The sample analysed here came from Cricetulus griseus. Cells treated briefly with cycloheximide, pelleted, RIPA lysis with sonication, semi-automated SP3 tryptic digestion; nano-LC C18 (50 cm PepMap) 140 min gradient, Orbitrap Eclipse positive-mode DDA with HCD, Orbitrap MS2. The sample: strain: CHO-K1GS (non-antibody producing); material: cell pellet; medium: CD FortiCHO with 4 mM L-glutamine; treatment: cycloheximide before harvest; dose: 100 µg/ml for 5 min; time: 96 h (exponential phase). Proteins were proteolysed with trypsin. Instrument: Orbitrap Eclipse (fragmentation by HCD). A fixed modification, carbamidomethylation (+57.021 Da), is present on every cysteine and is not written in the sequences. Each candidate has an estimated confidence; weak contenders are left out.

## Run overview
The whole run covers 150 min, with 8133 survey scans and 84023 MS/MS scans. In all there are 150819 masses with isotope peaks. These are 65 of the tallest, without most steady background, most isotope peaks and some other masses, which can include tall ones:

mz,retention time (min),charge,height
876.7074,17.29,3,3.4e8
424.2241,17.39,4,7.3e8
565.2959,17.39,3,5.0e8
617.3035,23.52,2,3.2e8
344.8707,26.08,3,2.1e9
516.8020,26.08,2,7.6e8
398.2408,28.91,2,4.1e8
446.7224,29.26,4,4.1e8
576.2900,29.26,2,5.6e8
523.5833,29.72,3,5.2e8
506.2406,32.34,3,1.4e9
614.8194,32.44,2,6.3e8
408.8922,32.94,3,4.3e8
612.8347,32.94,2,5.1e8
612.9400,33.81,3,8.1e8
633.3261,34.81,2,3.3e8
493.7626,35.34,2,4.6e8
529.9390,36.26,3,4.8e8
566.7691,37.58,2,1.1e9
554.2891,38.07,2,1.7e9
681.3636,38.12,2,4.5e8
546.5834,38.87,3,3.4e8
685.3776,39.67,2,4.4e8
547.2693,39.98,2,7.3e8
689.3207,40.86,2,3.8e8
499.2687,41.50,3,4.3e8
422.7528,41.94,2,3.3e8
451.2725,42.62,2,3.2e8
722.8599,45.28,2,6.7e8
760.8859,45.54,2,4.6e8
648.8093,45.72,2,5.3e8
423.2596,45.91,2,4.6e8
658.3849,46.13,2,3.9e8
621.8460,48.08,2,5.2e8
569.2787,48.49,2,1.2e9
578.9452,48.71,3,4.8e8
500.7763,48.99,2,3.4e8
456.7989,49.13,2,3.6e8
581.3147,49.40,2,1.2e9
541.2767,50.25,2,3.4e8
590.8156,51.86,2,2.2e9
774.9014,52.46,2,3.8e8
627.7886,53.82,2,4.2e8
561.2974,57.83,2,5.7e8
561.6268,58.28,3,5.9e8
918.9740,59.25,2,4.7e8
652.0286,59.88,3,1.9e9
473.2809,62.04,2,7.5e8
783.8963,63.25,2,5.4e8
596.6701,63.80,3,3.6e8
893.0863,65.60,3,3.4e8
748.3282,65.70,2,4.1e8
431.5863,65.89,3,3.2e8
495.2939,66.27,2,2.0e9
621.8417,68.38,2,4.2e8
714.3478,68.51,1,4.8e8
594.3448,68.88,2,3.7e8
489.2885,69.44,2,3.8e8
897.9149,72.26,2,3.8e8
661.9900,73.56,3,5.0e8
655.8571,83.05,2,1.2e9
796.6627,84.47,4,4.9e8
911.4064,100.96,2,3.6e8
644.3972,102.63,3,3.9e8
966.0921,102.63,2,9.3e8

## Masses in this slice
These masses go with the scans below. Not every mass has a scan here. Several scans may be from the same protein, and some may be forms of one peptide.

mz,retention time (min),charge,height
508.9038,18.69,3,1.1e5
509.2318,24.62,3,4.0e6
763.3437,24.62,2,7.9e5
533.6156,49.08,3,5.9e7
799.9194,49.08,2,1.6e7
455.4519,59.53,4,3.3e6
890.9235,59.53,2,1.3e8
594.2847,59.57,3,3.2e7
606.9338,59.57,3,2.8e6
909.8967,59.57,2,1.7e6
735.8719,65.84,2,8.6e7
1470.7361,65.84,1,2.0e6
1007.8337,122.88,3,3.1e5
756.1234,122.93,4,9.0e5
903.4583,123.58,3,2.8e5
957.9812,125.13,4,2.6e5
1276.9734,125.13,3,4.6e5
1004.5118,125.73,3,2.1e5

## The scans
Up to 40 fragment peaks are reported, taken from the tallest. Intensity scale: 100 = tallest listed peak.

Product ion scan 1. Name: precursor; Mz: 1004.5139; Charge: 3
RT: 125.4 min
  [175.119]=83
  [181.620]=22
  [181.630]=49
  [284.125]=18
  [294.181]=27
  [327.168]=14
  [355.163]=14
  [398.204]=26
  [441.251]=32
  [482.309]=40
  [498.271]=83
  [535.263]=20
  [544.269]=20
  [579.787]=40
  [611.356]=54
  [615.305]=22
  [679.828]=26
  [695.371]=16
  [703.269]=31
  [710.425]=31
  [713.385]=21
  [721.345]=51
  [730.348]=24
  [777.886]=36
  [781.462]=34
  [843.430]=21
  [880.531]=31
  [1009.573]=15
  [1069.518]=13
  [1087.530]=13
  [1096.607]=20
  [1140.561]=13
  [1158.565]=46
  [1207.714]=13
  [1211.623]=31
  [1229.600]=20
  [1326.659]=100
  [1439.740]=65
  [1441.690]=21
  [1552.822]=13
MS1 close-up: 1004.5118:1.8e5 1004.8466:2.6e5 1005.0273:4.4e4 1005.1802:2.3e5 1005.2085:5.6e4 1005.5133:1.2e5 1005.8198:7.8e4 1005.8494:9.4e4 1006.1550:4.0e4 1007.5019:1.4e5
Peptide matches:
1. TGPAATTLSDTAAAETLIDS[Formyl]SEVAVIGFFK (strong, 85%)
From: Protein disulfide-isomerase (P4HB, Q8R4U2)
Annotated peaks:
y2: 294.181
b4: 327.168
b5: 398.204
y3: 441.251
y4: 498.271
y5: 611.356
b8-H2O: 695.371
y6: 710.425
b8: 713.385
y7: 781.462
y8: 880.531
y9: 1009.573
b12-H2O: 1069.518
b12: 1087.530
y10: 1096.607
b13-H2O: 1140.561
b13: 1158.565
y11: 1211.623
b14: 1229.600
y12: 1326.659
y13: 1439.740
b16-H2O: 1441.690
y14: 1552.822

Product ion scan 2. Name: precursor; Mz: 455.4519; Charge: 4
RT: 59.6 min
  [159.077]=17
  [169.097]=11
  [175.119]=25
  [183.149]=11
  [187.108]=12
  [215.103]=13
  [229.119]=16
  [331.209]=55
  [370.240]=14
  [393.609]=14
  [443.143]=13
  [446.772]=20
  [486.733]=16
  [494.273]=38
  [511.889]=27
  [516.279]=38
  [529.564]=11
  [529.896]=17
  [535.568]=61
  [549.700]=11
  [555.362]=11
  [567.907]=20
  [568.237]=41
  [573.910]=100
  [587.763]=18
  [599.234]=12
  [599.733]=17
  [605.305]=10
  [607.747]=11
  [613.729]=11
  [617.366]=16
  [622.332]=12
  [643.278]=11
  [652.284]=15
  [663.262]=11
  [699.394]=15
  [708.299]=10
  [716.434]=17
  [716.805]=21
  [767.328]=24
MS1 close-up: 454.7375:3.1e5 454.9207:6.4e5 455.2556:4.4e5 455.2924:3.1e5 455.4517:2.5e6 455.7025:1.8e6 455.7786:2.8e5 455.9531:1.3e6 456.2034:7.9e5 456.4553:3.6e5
Peptide matches:
1. VDATEESDLAQQYGVR + a calcium ion in place of two protons (+37.947 Da) (site open) (strong, 90%)
From: Protein disulfide-isomerase (P4HB, Q8R4U2)
Annotated peaks:
y1: 175.119
a2: 187.108
b2: 215.103
y3: 331.209
y4: 494.273
y10²⁺: 587.763
y5-NH3: 605.305
y5: 622.332
y11-H2O²⁺: 643.278
y11²⁺: 652.284
y12-NH3²⁺: 708.299
y12²⁺: 716.805
y13²⁺: 767.328

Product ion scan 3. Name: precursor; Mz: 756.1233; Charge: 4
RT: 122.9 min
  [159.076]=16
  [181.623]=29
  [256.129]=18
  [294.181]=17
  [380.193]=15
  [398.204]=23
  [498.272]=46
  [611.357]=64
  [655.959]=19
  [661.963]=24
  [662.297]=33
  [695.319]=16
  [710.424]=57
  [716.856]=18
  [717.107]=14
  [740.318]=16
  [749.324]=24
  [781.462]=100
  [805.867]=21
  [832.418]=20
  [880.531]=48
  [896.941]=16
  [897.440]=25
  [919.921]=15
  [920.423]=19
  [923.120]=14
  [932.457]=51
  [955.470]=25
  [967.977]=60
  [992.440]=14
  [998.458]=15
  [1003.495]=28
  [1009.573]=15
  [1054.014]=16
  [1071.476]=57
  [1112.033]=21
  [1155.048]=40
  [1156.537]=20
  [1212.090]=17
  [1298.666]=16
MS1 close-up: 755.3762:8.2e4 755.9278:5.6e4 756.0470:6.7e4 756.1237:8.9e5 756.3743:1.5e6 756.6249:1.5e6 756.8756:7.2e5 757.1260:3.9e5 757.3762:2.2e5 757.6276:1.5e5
Compared with scan 1, the neutral mass is about 9.94 Da heavier. Shared peaks include scan 1's b5, y2, y4, y5, y6, y7, y8 and y9.
Peptide matches:
1. TGPAATTLSDTAAAETLIDSSEVAVIGFFK with a calcium ion in place of two protons (+37.947 Da); the site is not settled (strong, 90%)
From: Protein disulfide-isomerase (P4HB, Q8R4U2)
Annotated peaks:
b2: 159.076
b3: 256.129
y2: 294.181
b5-H2O: 380.193
b5: 398.204
y4: 498.272
y5: 611.357
y6: 710.424
y7: 781.462
y8: 880.531
y16²⁺: 896.941
b10-H2O: 897.440
y17²⁺: 932.457
y18²⁺: 967.977
y19²⁺: 1003.495
y9: 1009.573
y20²⁺: 1054.014
y22²⁺: 1155.048
y12: 1298.666

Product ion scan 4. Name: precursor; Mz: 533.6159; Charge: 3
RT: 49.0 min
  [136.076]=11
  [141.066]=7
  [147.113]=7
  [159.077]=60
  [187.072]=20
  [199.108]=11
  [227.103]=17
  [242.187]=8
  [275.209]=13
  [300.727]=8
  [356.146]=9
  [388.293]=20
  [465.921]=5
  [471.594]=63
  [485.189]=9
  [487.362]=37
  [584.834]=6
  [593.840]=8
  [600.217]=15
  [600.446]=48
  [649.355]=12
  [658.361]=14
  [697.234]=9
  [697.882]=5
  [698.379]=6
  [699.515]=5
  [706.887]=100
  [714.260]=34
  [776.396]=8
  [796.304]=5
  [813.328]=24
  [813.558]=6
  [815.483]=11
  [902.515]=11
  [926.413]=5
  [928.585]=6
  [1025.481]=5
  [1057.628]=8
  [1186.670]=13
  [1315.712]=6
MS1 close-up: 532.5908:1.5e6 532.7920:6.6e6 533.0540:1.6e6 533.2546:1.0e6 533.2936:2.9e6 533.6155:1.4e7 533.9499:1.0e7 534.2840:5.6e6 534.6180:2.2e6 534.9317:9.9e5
Peptide matches:
1. DAPEEEDNVLVLKK (very strong, 99%)
From: Protein disulfide-isomerase (P4HB, Q8R4U2)
Annotated peaks:
y1: 147.113
a2: 159.077
b2: 187.072
PE-CO internal: 199.108
PE internal: 227.103
LK internal: 242.187
y2: 275.209
y5²⁺: 300.727
PEE internal: 356.146
y3: 388.293
y12³⁺: 471.594
PEEE internal: 485.189
y4: 487.362
y10-H2O²⁺: 584.834
y10²⁺: 593.840
PEEED internal: 600.217
y5: 600.446
y11-H2O²⁺: 649.355
y11²⁺: 658.361
y12-H2O²⁺: 697.882
y12-NH3²⁺: 698.379
y6: 699.515
y12²⁺: 706.887
PEEEDN internal: 714.260
y7: 813.558
y8: 928.585
y9: 1057.628
y10: 1186.670
y11: 1315.712

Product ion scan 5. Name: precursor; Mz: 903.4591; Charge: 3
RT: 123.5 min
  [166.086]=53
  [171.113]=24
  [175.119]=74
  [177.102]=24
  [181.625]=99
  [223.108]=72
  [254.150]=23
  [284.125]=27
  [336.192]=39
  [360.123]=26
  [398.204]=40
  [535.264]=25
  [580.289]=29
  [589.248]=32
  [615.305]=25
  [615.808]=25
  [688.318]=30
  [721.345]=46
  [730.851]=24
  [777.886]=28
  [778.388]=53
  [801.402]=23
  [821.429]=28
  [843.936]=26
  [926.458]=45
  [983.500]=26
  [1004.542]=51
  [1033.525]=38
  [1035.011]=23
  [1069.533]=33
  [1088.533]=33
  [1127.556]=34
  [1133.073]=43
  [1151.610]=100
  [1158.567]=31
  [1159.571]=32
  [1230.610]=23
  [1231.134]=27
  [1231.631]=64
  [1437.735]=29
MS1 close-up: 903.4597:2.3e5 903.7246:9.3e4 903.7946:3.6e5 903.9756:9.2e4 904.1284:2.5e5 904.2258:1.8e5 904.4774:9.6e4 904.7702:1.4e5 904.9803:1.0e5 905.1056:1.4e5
Peptide matches:
1. TGPAATTLSDTAAAETLIDSSEVAVIGF (weak, 60%)
From: Protein disulfide-isomerase (P4HB, Q8R4U2), if the peptide is right
Annotated peaks:
y1: 166.086
y2: 223.108
y3: 336.192
b5: 398.204
b13: 1158.567
b13+i: 1159.571

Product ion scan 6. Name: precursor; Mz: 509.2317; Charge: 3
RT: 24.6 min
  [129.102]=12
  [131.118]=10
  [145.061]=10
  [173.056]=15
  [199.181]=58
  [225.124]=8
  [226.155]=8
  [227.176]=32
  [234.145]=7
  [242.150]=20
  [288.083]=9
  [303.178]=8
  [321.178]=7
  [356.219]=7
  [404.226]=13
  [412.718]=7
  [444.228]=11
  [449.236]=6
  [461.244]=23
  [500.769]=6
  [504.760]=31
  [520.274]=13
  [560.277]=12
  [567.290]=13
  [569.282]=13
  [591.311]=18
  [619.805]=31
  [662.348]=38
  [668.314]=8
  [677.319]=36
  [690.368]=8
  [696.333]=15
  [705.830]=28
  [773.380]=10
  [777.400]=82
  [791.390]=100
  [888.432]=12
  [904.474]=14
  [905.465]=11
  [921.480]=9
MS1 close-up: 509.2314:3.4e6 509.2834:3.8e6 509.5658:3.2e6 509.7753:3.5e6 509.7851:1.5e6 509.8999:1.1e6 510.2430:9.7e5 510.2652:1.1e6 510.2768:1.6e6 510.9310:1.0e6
Peptide matches:
1. N[Deamidated]GDTESPKEYTAGR (very strong, 99%)
From: a variant or close relative of Protein disulfide-isomerase (P4HB, Q8R4U2)
Annotated peaks:
a2: 145.061
b2: 173.056
b3: 288.083
y3: 303.178
y4: 404.226
y7²⁺: 412.718
y8²⁺: 461.244
y9²⁺: 504.760
y10-H2O²⁺: 560.277
y5: 567.290
y10²⁺: 569.282
y11²⁺: 619.805
y12-H2O²⁺: 668.314
y12²⁺: 677.319
y6: 696.333
y13²⁺: 705.830
y8: 921.480

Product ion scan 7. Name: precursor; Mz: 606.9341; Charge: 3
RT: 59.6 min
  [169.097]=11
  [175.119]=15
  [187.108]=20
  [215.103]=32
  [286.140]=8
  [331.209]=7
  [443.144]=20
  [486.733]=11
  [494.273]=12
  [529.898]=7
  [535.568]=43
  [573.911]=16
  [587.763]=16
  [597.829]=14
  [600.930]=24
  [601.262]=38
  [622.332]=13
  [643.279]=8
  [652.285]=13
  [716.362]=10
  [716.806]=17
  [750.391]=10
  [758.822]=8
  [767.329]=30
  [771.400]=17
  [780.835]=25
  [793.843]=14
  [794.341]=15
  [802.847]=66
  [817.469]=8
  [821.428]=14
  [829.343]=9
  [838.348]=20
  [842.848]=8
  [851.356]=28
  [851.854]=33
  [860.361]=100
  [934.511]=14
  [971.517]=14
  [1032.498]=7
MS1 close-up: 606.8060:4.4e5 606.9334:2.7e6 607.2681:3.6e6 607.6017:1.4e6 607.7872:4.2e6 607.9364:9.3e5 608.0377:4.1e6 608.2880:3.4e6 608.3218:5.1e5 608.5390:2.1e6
The same neutral mass as scan 2, at another charge and at about the same time. The peaks in common include scan 2's y1, y3, y4, y5, y10²⁺, y11²⁺, y12²⁺ and y13²⁺.
Peptide matches:
1. VDATEESDLAQQYGVR with a calcium ion in place of two protons (+37.947 Da); the site is not settled (strong, 90%)
From: Protein disulfide-isomerase (P4HB, Q8R4U2)
Annotated peaks:
y1: 175.119
a2: 187.108
b2: 215.103
b3: 286.140
y3: 331.209
y4: 494.273
y14³⁺: 535.568
y15³⁺: 573.911
y10²⁺: 587.763
parent-H2O³⁺: 600.930
parent-NH3³⁺: 601.262
y5: 622.332
y11-H2O²⁺: 643.279
y11²⁺: 652.285
y12²⁺: 716.806
y6: 750.391
y13-NH3²⁺: 758.822
y13²⁺: 767.329
y14-H2O²⁺: 793.843
y14-NH3²⁺: 794.341
y14²⁺: 802.847
y7: 821.428
y15-H2O²⁺: 851.356
y15-NH3²⁺: 851.854
y15²⁺: 860.361
y8: 934.511

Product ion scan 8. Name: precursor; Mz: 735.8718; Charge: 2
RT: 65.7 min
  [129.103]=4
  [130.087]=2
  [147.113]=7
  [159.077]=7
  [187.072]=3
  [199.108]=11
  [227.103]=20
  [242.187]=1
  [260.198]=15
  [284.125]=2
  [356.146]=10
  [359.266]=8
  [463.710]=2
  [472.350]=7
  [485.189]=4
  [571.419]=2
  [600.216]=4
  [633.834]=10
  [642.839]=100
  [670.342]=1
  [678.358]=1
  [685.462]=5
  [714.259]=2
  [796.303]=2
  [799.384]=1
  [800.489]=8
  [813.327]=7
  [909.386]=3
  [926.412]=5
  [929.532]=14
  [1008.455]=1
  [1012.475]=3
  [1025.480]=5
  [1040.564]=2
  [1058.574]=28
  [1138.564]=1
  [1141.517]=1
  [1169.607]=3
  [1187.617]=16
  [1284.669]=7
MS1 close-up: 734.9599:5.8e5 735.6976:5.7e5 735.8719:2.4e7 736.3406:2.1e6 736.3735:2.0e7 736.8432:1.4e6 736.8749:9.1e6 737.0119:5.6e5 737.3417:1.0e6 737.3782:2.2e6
Compared with scan 4, this peptide measures about 128.10 Da lighter. Recurring here: scan 4's b2 and y1. Shifted by that mass: that scan's y3 to 260.198 (y2 here), y4 to 359.266 (y3 here), y5 to 472.350 (y4 here), y6 to 571.419 (y5 here), y7 to 685.462 (y6 here).
Peptide matches:
1. DAPEEEDNVLVLK (very strong, 99%)
From: Protein disulfide-isomerase (P4HB, Q8R4U2)
Annotated peaks:
y1-H2O: 129.103
y1-NH3: 130.087
y1: 147.113
a2: 159.077
b2: 187.072
PE-CO internal: 199.108
PE internal: 227.103
y2-H2O: 242.187
y2: 260.198
b3: 284.125
PEE internal: 356.146
y3: 359.266
y4: 472.350
PEEE internal: 485.189
y5: 571.419
PEEED internal: 600.216
y11-H2O²⁺: 633.834
y11²⁺: 642.839
y12²⁺: 678.358
y6: 685.462
PEEEDN internal: 714.259
y7: 800.489
y8: 929.532
y9-H2O: 1040.564
y9: 1058.574
y10-H2O: 1169.607
y10: 1187.617
y11: 1284.669

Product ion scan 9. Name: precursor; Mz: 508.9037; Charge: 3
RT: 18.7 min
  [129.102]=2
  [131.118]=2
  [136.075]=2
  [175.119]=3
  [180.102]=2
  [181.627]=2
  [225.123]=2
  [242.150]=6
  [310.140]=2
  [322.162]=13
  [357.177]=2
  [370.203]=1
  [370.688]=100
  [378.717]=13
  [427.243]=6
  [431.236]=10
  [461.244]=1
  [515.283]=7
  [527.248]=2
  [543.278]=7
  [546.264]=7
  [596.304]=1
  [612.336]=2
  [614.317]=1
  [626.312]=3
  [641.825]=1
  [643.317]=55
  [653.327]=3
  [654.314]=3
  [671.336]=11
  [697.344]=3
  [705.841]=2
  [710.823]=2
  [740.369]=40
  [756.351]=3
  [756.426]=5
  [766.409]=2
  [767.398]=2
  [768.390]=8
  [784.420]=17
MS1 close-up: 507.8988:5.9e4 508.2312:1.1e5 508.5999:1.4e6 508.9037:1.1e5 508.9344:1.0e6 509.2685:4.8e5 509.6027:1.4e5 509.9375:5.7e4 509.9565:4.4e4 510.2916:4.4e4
Peptide matches:
1. NGDTESPKEYTAGR (weak, 60%)
From: a variant or close relative of Protein disulfide-isomerase (P4HB, Q8R4U2), if the peptide is right
Annotated peaks:
Imm-Y: 136.075
y1: 175.119
y8²⁺: 461.244
y13²⁺: 705.841

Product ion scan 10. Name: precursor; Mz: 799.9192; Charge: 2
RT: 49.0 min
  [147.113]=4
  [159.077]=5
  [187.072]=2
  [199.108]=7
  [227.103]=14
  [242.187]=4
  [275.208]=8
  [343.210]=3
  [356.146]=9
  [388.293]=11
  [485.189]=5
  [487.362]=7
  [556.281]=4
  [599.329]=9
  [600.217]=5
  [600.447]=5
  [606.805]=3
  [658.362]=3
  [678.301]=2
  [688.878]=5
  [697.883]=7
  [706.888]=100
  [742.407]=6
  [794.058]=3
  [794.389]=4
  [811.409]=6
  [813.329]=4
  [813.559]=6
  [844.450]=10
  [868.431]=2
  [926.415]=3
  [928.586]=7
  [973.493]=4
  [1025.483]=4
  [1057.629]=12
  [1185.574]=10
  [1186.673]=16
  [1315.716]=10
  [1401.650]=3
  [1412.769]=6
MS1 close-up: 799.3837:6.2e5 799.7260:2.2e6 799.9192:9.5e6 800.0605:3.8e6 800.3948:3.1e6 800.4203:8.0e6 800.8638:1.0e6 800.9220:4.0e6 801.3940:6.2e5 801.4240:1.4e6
Same neutral mass as scan 4, at another charge and at about the same time. Shared peaks include scan 4's y5, y7, y8, y9, y10, y11, y11²⁺ and y12²⁺.
Peptide matches:
1. DAPEEEDNVLVLKK (very strong, 99%)
From: Protein disulfide-isomerase (P4HB, Q8R4U2)
Annotated peaks:
y1: 147.113
a2: 159.077
b2: 187.072
PE-CO internal: 199.108
PE internal: 227.103
LK internal: 242.187
y2: 275.208
PEE internal: 356.146
y3: 388.293
PEEE internal: 485.189
y4: 487.362
PEEED internal: 600.217
y5: 600.447
y11²⁺: 658.362
y12-H2O²⁺: 697.883
y12²⁺: 706.888
y13²⁺: 742.407
y7: 813.559
y8: 928.586
y9: 1057.629
y10: 1186.673
y11: 1315.716
y12: 1412.769

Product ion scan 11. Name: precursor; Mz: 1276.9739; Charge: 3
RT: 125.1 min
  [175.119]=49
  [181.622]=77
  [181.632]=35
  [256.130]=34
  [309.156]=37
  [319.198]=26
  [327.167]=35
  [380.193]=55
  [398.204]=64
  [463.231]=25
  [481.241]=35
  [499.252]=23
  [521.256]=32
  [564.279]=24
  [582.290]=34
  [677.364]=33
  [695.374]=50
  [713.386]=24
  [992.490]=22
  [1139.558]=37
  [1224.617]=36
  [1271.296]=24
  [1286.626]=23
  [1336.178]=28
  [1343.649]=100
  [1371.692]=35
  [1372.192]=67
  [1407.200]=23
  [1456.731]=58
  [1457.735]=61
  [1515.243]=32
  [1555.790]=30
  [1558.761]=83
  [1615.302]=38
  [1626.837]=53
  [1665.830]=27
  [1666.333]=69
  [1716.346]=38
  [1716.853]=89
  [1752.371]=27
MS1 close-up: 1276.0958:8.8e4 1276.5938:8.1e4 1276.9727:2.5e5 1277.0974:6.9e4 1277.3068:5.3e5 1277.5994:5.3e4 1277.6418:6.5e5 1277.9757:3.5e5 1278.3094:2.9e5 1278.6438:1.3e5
Against scan 3, the neutral mass is about 807.44 Da heavier. The peaks in common include that scan's b3 and b5. Moved by the same mass, divided by the ion's charge: that scan's y17²⁺ to 1336.178 (y25²⁺ here), y18²⁺ to 1371.692 (y26²⁺ here), y19²⁺ to 1407.200 (y27²⁺ here), y20²⁺ to 1457.735 (y28²⁺ here), y22²⁺ to 1558.761 (y30²⁺ here).
Peptide matches:
1. TGPAATTLSDTAAAETLIDSSEVAVIGFFKDVESDTAK (very strong, 99%)
From: a variant or close relative of Protein disulfide-isomerase (P4HB, Q8R4U2)
Annotated peaks:
b3: 256.130
b4-H2O: 309.156
y3: 319.198
b4: 327.167
b5-H2O: 380.193
b5: 398.204
b6-H2O: 481.241
b6: 499.252
y5: 521.256
b7-H2O: 582.290
b8-H2O: 695.374
b8: 713.386
y9: 992.490
y10: 1139.558
parent-NH3³⁺: 1271.296
y11: 1286.626
y25²⁺: 1336.178
y12: 1343.649
y26²⁺: 1371.692
y26²⁺+i: 1372.192
y27²⁺: 1407.200
y13: 1456.731
y28²⁺: 1457.735
y29²⁺: 1515.243
y14: 1555.790
y30²⁺: 1558.761
y31²⁺: 1615.302
y15: 1626.837
y32²⁺: 1665.830
y32²⁺+i: 1666.333
y33²⁺: 1716.346
y33²⁺+i: 1716.853

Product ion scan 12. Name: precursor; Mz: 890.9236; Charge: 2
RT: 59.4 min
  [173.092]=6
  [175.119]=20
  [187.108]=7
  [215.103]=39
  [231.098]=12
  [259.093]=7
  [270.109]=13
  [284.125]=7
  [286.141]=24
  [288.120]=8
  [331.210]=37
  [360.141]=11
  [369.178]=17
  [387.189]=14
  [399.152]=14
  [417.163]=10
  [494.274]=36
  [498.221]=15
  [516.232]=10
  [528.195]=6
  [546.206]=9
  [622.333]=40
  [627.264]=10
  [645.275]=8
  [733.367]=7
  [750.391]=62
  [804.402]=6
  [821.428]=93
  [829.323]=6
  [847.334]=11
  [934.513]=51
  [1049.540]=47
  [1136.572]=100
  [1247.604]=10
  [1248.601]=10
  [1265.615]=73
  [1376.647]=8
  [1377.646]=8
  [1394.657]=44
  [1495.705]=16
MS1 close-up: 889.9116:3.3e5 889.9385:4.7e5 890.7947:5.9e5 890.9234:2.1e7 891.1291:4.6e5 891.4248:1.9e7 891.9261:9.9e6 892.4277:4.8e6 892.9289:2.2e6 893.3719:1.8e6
Compared with scan 2, this peptide measures about 37.95 Da lighter. Recurring here: that scan's b2, y1, y3, y4 and y5.
Peptide matches:
1. VDATEESDLAQQYGVR (very strong, 99%)
From: Protein disulfide-isomerase (P4HB, Q8R4U2)
Annotated peaks:
AT internal: 173.092
y1: 175.119
a2: 187.108
b2: 215.103
TE internal: 231.098
EE internal: 259.093
DAT-H2O internal: 270.109
b3: 286.141
DAT internal: 288.120
y3: 331.210
TEE internal: 360.141
b4-H2O: 369.178
b4: 387.189
DATE internal: 417.163
y4: 494.274
b5-H2O: 498.221
b5: 516.232
y5: 622.333
b6-H2O: 627.264
b6: 645.275
y6-NH3: 733.367
y6: 750.391
y7-NH3: 804.402
y7: 821.428
b8-H2O: 829.323
b8: 847.334
y8: 934.513
y9: 1049.540
y10: 1136.572
y11-H2O: 1247.604
y11-H2O+i: 1248.601
y11: 1265.615
y12-H2O: 1376.647
y12-H2O+i: 1377.646
y12: 1394.657
y13: 1495.705

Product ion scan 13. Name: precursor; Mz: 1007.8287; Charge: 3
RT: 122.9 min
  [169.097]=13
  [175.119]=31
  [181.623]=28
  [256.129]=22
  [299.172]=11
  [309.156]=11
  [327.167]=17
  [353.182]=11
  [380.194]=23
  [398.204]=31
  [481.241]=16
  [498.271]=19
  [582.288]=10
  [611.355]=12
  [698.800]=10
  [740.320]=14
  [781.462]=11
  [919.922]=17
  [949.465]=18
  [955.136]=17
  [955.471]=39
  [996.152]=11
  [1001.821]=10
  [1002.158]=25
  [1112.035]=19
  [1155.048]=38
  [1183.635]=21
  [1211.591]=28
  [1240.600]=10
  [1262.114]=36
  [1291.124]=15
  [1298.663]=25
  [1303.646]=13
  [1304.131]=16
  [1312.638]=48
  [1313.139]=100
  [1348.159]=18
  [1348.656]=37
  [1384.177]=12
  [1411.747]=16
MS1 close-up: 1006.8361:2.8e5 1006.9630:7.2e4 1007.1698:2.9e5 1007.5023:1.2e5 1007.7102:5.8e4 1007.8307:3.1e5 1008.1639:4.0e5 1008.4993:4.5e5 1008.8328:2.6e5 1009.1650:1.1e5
Peptide matches:
1. TGPAATTLSDTAAAETLIDSSEVAVIGFFK plus a calcium ion in place of two protons (+37.947 Da), site not determined (weak, 40%)
From: Protein disulfide-isomerase (P4HB, Q8R4U2), if the peptide is right
Annotated peaks:
PA internal: 169.097
b3: 256.129
a4: 299.172
b4-H2O: 309.156
b4: 327.167
b5-H2O: 380.194
b5: 398.204
b6-H2O: 481.241
y4: 498.271
b7-H2O: 582.288
y5: 611.355
y7: 781.462
y28³⁺: 955.136
y28³⁺+i: 955.471
parent-H2O³⁺: 1001.821
parent-NH3³⁺: 1002.158
y22²⁺: 1155.048
y11: 1183.635
y23²⁺: 1211.591
y24²⁺: 1262.114
y12: 1298.663
y25-NH3²⁺: 1304.131
y25²⁺: 1312.638
y25²⁺+i: 1313.139
y26²⁺: 1348.159
y26²⁺+i: 1348.656
y13: 1411.747

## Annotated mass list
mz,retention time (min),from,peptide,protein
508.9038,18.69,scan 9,NGDTESPKEYTAGR (uncertain),"a variant or close relative of P4HB, if the peptide is right"
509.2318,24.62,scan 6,N[Deamidated]GDTESPKEYTAGR,a variant or close relative of P4HB
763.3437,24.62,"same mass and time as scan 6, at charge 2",N[Deamidated]GDTESPKEYTAGR,a variant or close relative of P4HB
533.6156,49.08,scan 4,DAPEEEDNVLVLKK,P4HB
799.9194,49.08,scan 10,DAPEEEDNVLVLKK,P4HB
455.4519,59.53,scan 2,"VDATEESDLAQQYGVR plus a calcium ion in place of two protons (+37.947 Da), site not determined",P4HB
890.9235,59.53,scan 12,VDATEESDLAQQYGVR,P4HB
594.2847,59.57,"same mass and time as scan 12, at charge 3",VDATEESDLAQQYGVR,P4HB
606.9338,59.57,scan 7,VDATEESDLAQQYGVR + a calcium ion in place of two protons (+37.947 Da) (site open),P4HB
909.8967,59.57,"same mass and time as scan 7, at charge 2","VDATEESDLAQQYGVR, carrying a calcium ion in place of two protons (+37.947 Da) at an undetermined site",P4HB
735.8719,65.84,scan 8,DAPEEEDNVLVLK,P4HB
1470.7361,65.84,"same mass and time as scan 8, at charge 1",DAPEEEDNVLVLK,P4HB
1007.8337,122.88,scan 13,"TGPAATTLSDTAAAETLIDSSEVAVIGFFK, carrying a calcium ion in place of two protons (+37.947 Da) at an undetermined site (only a guess)","P4HB, if the peptide is right"
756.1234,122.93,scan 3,"TGPAATTLSDTAAAETLIDSSEVAVIGFFK and a calcium ion in place of two protons (+37.947 Da), position not fixed by the fragments",P4HB
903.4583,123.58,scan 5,TGPAATTLSDTAAAETLIDSSEVAVIGF (uncertain),"P4HB, if the peptide is right"
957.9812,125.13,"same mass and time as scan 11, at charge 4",TGPAATTLSDTAAAETLIDSSEVAVIGFFKDVESDTAK,a variant or close relative of P4HB
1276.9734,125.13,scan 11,TGPAATTLSDTAAAETLIDSSEVAVIGFFKDVESDTAK,a variant or close relative of P4HB
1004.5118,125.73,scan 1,TGPAATTLSDTAAAETLIDS[Formyl]SEVAVIGFFK,P4HB

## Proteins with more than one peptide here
- Scans 1, 2, 3, 4, 6, 7, 8, 10, 11 and 12: 6 peptides of Protein disulfide-isomerase (P4HB, Q8R4U2) or of its close relatives. Scans 5, 9 and 13 may belong here too.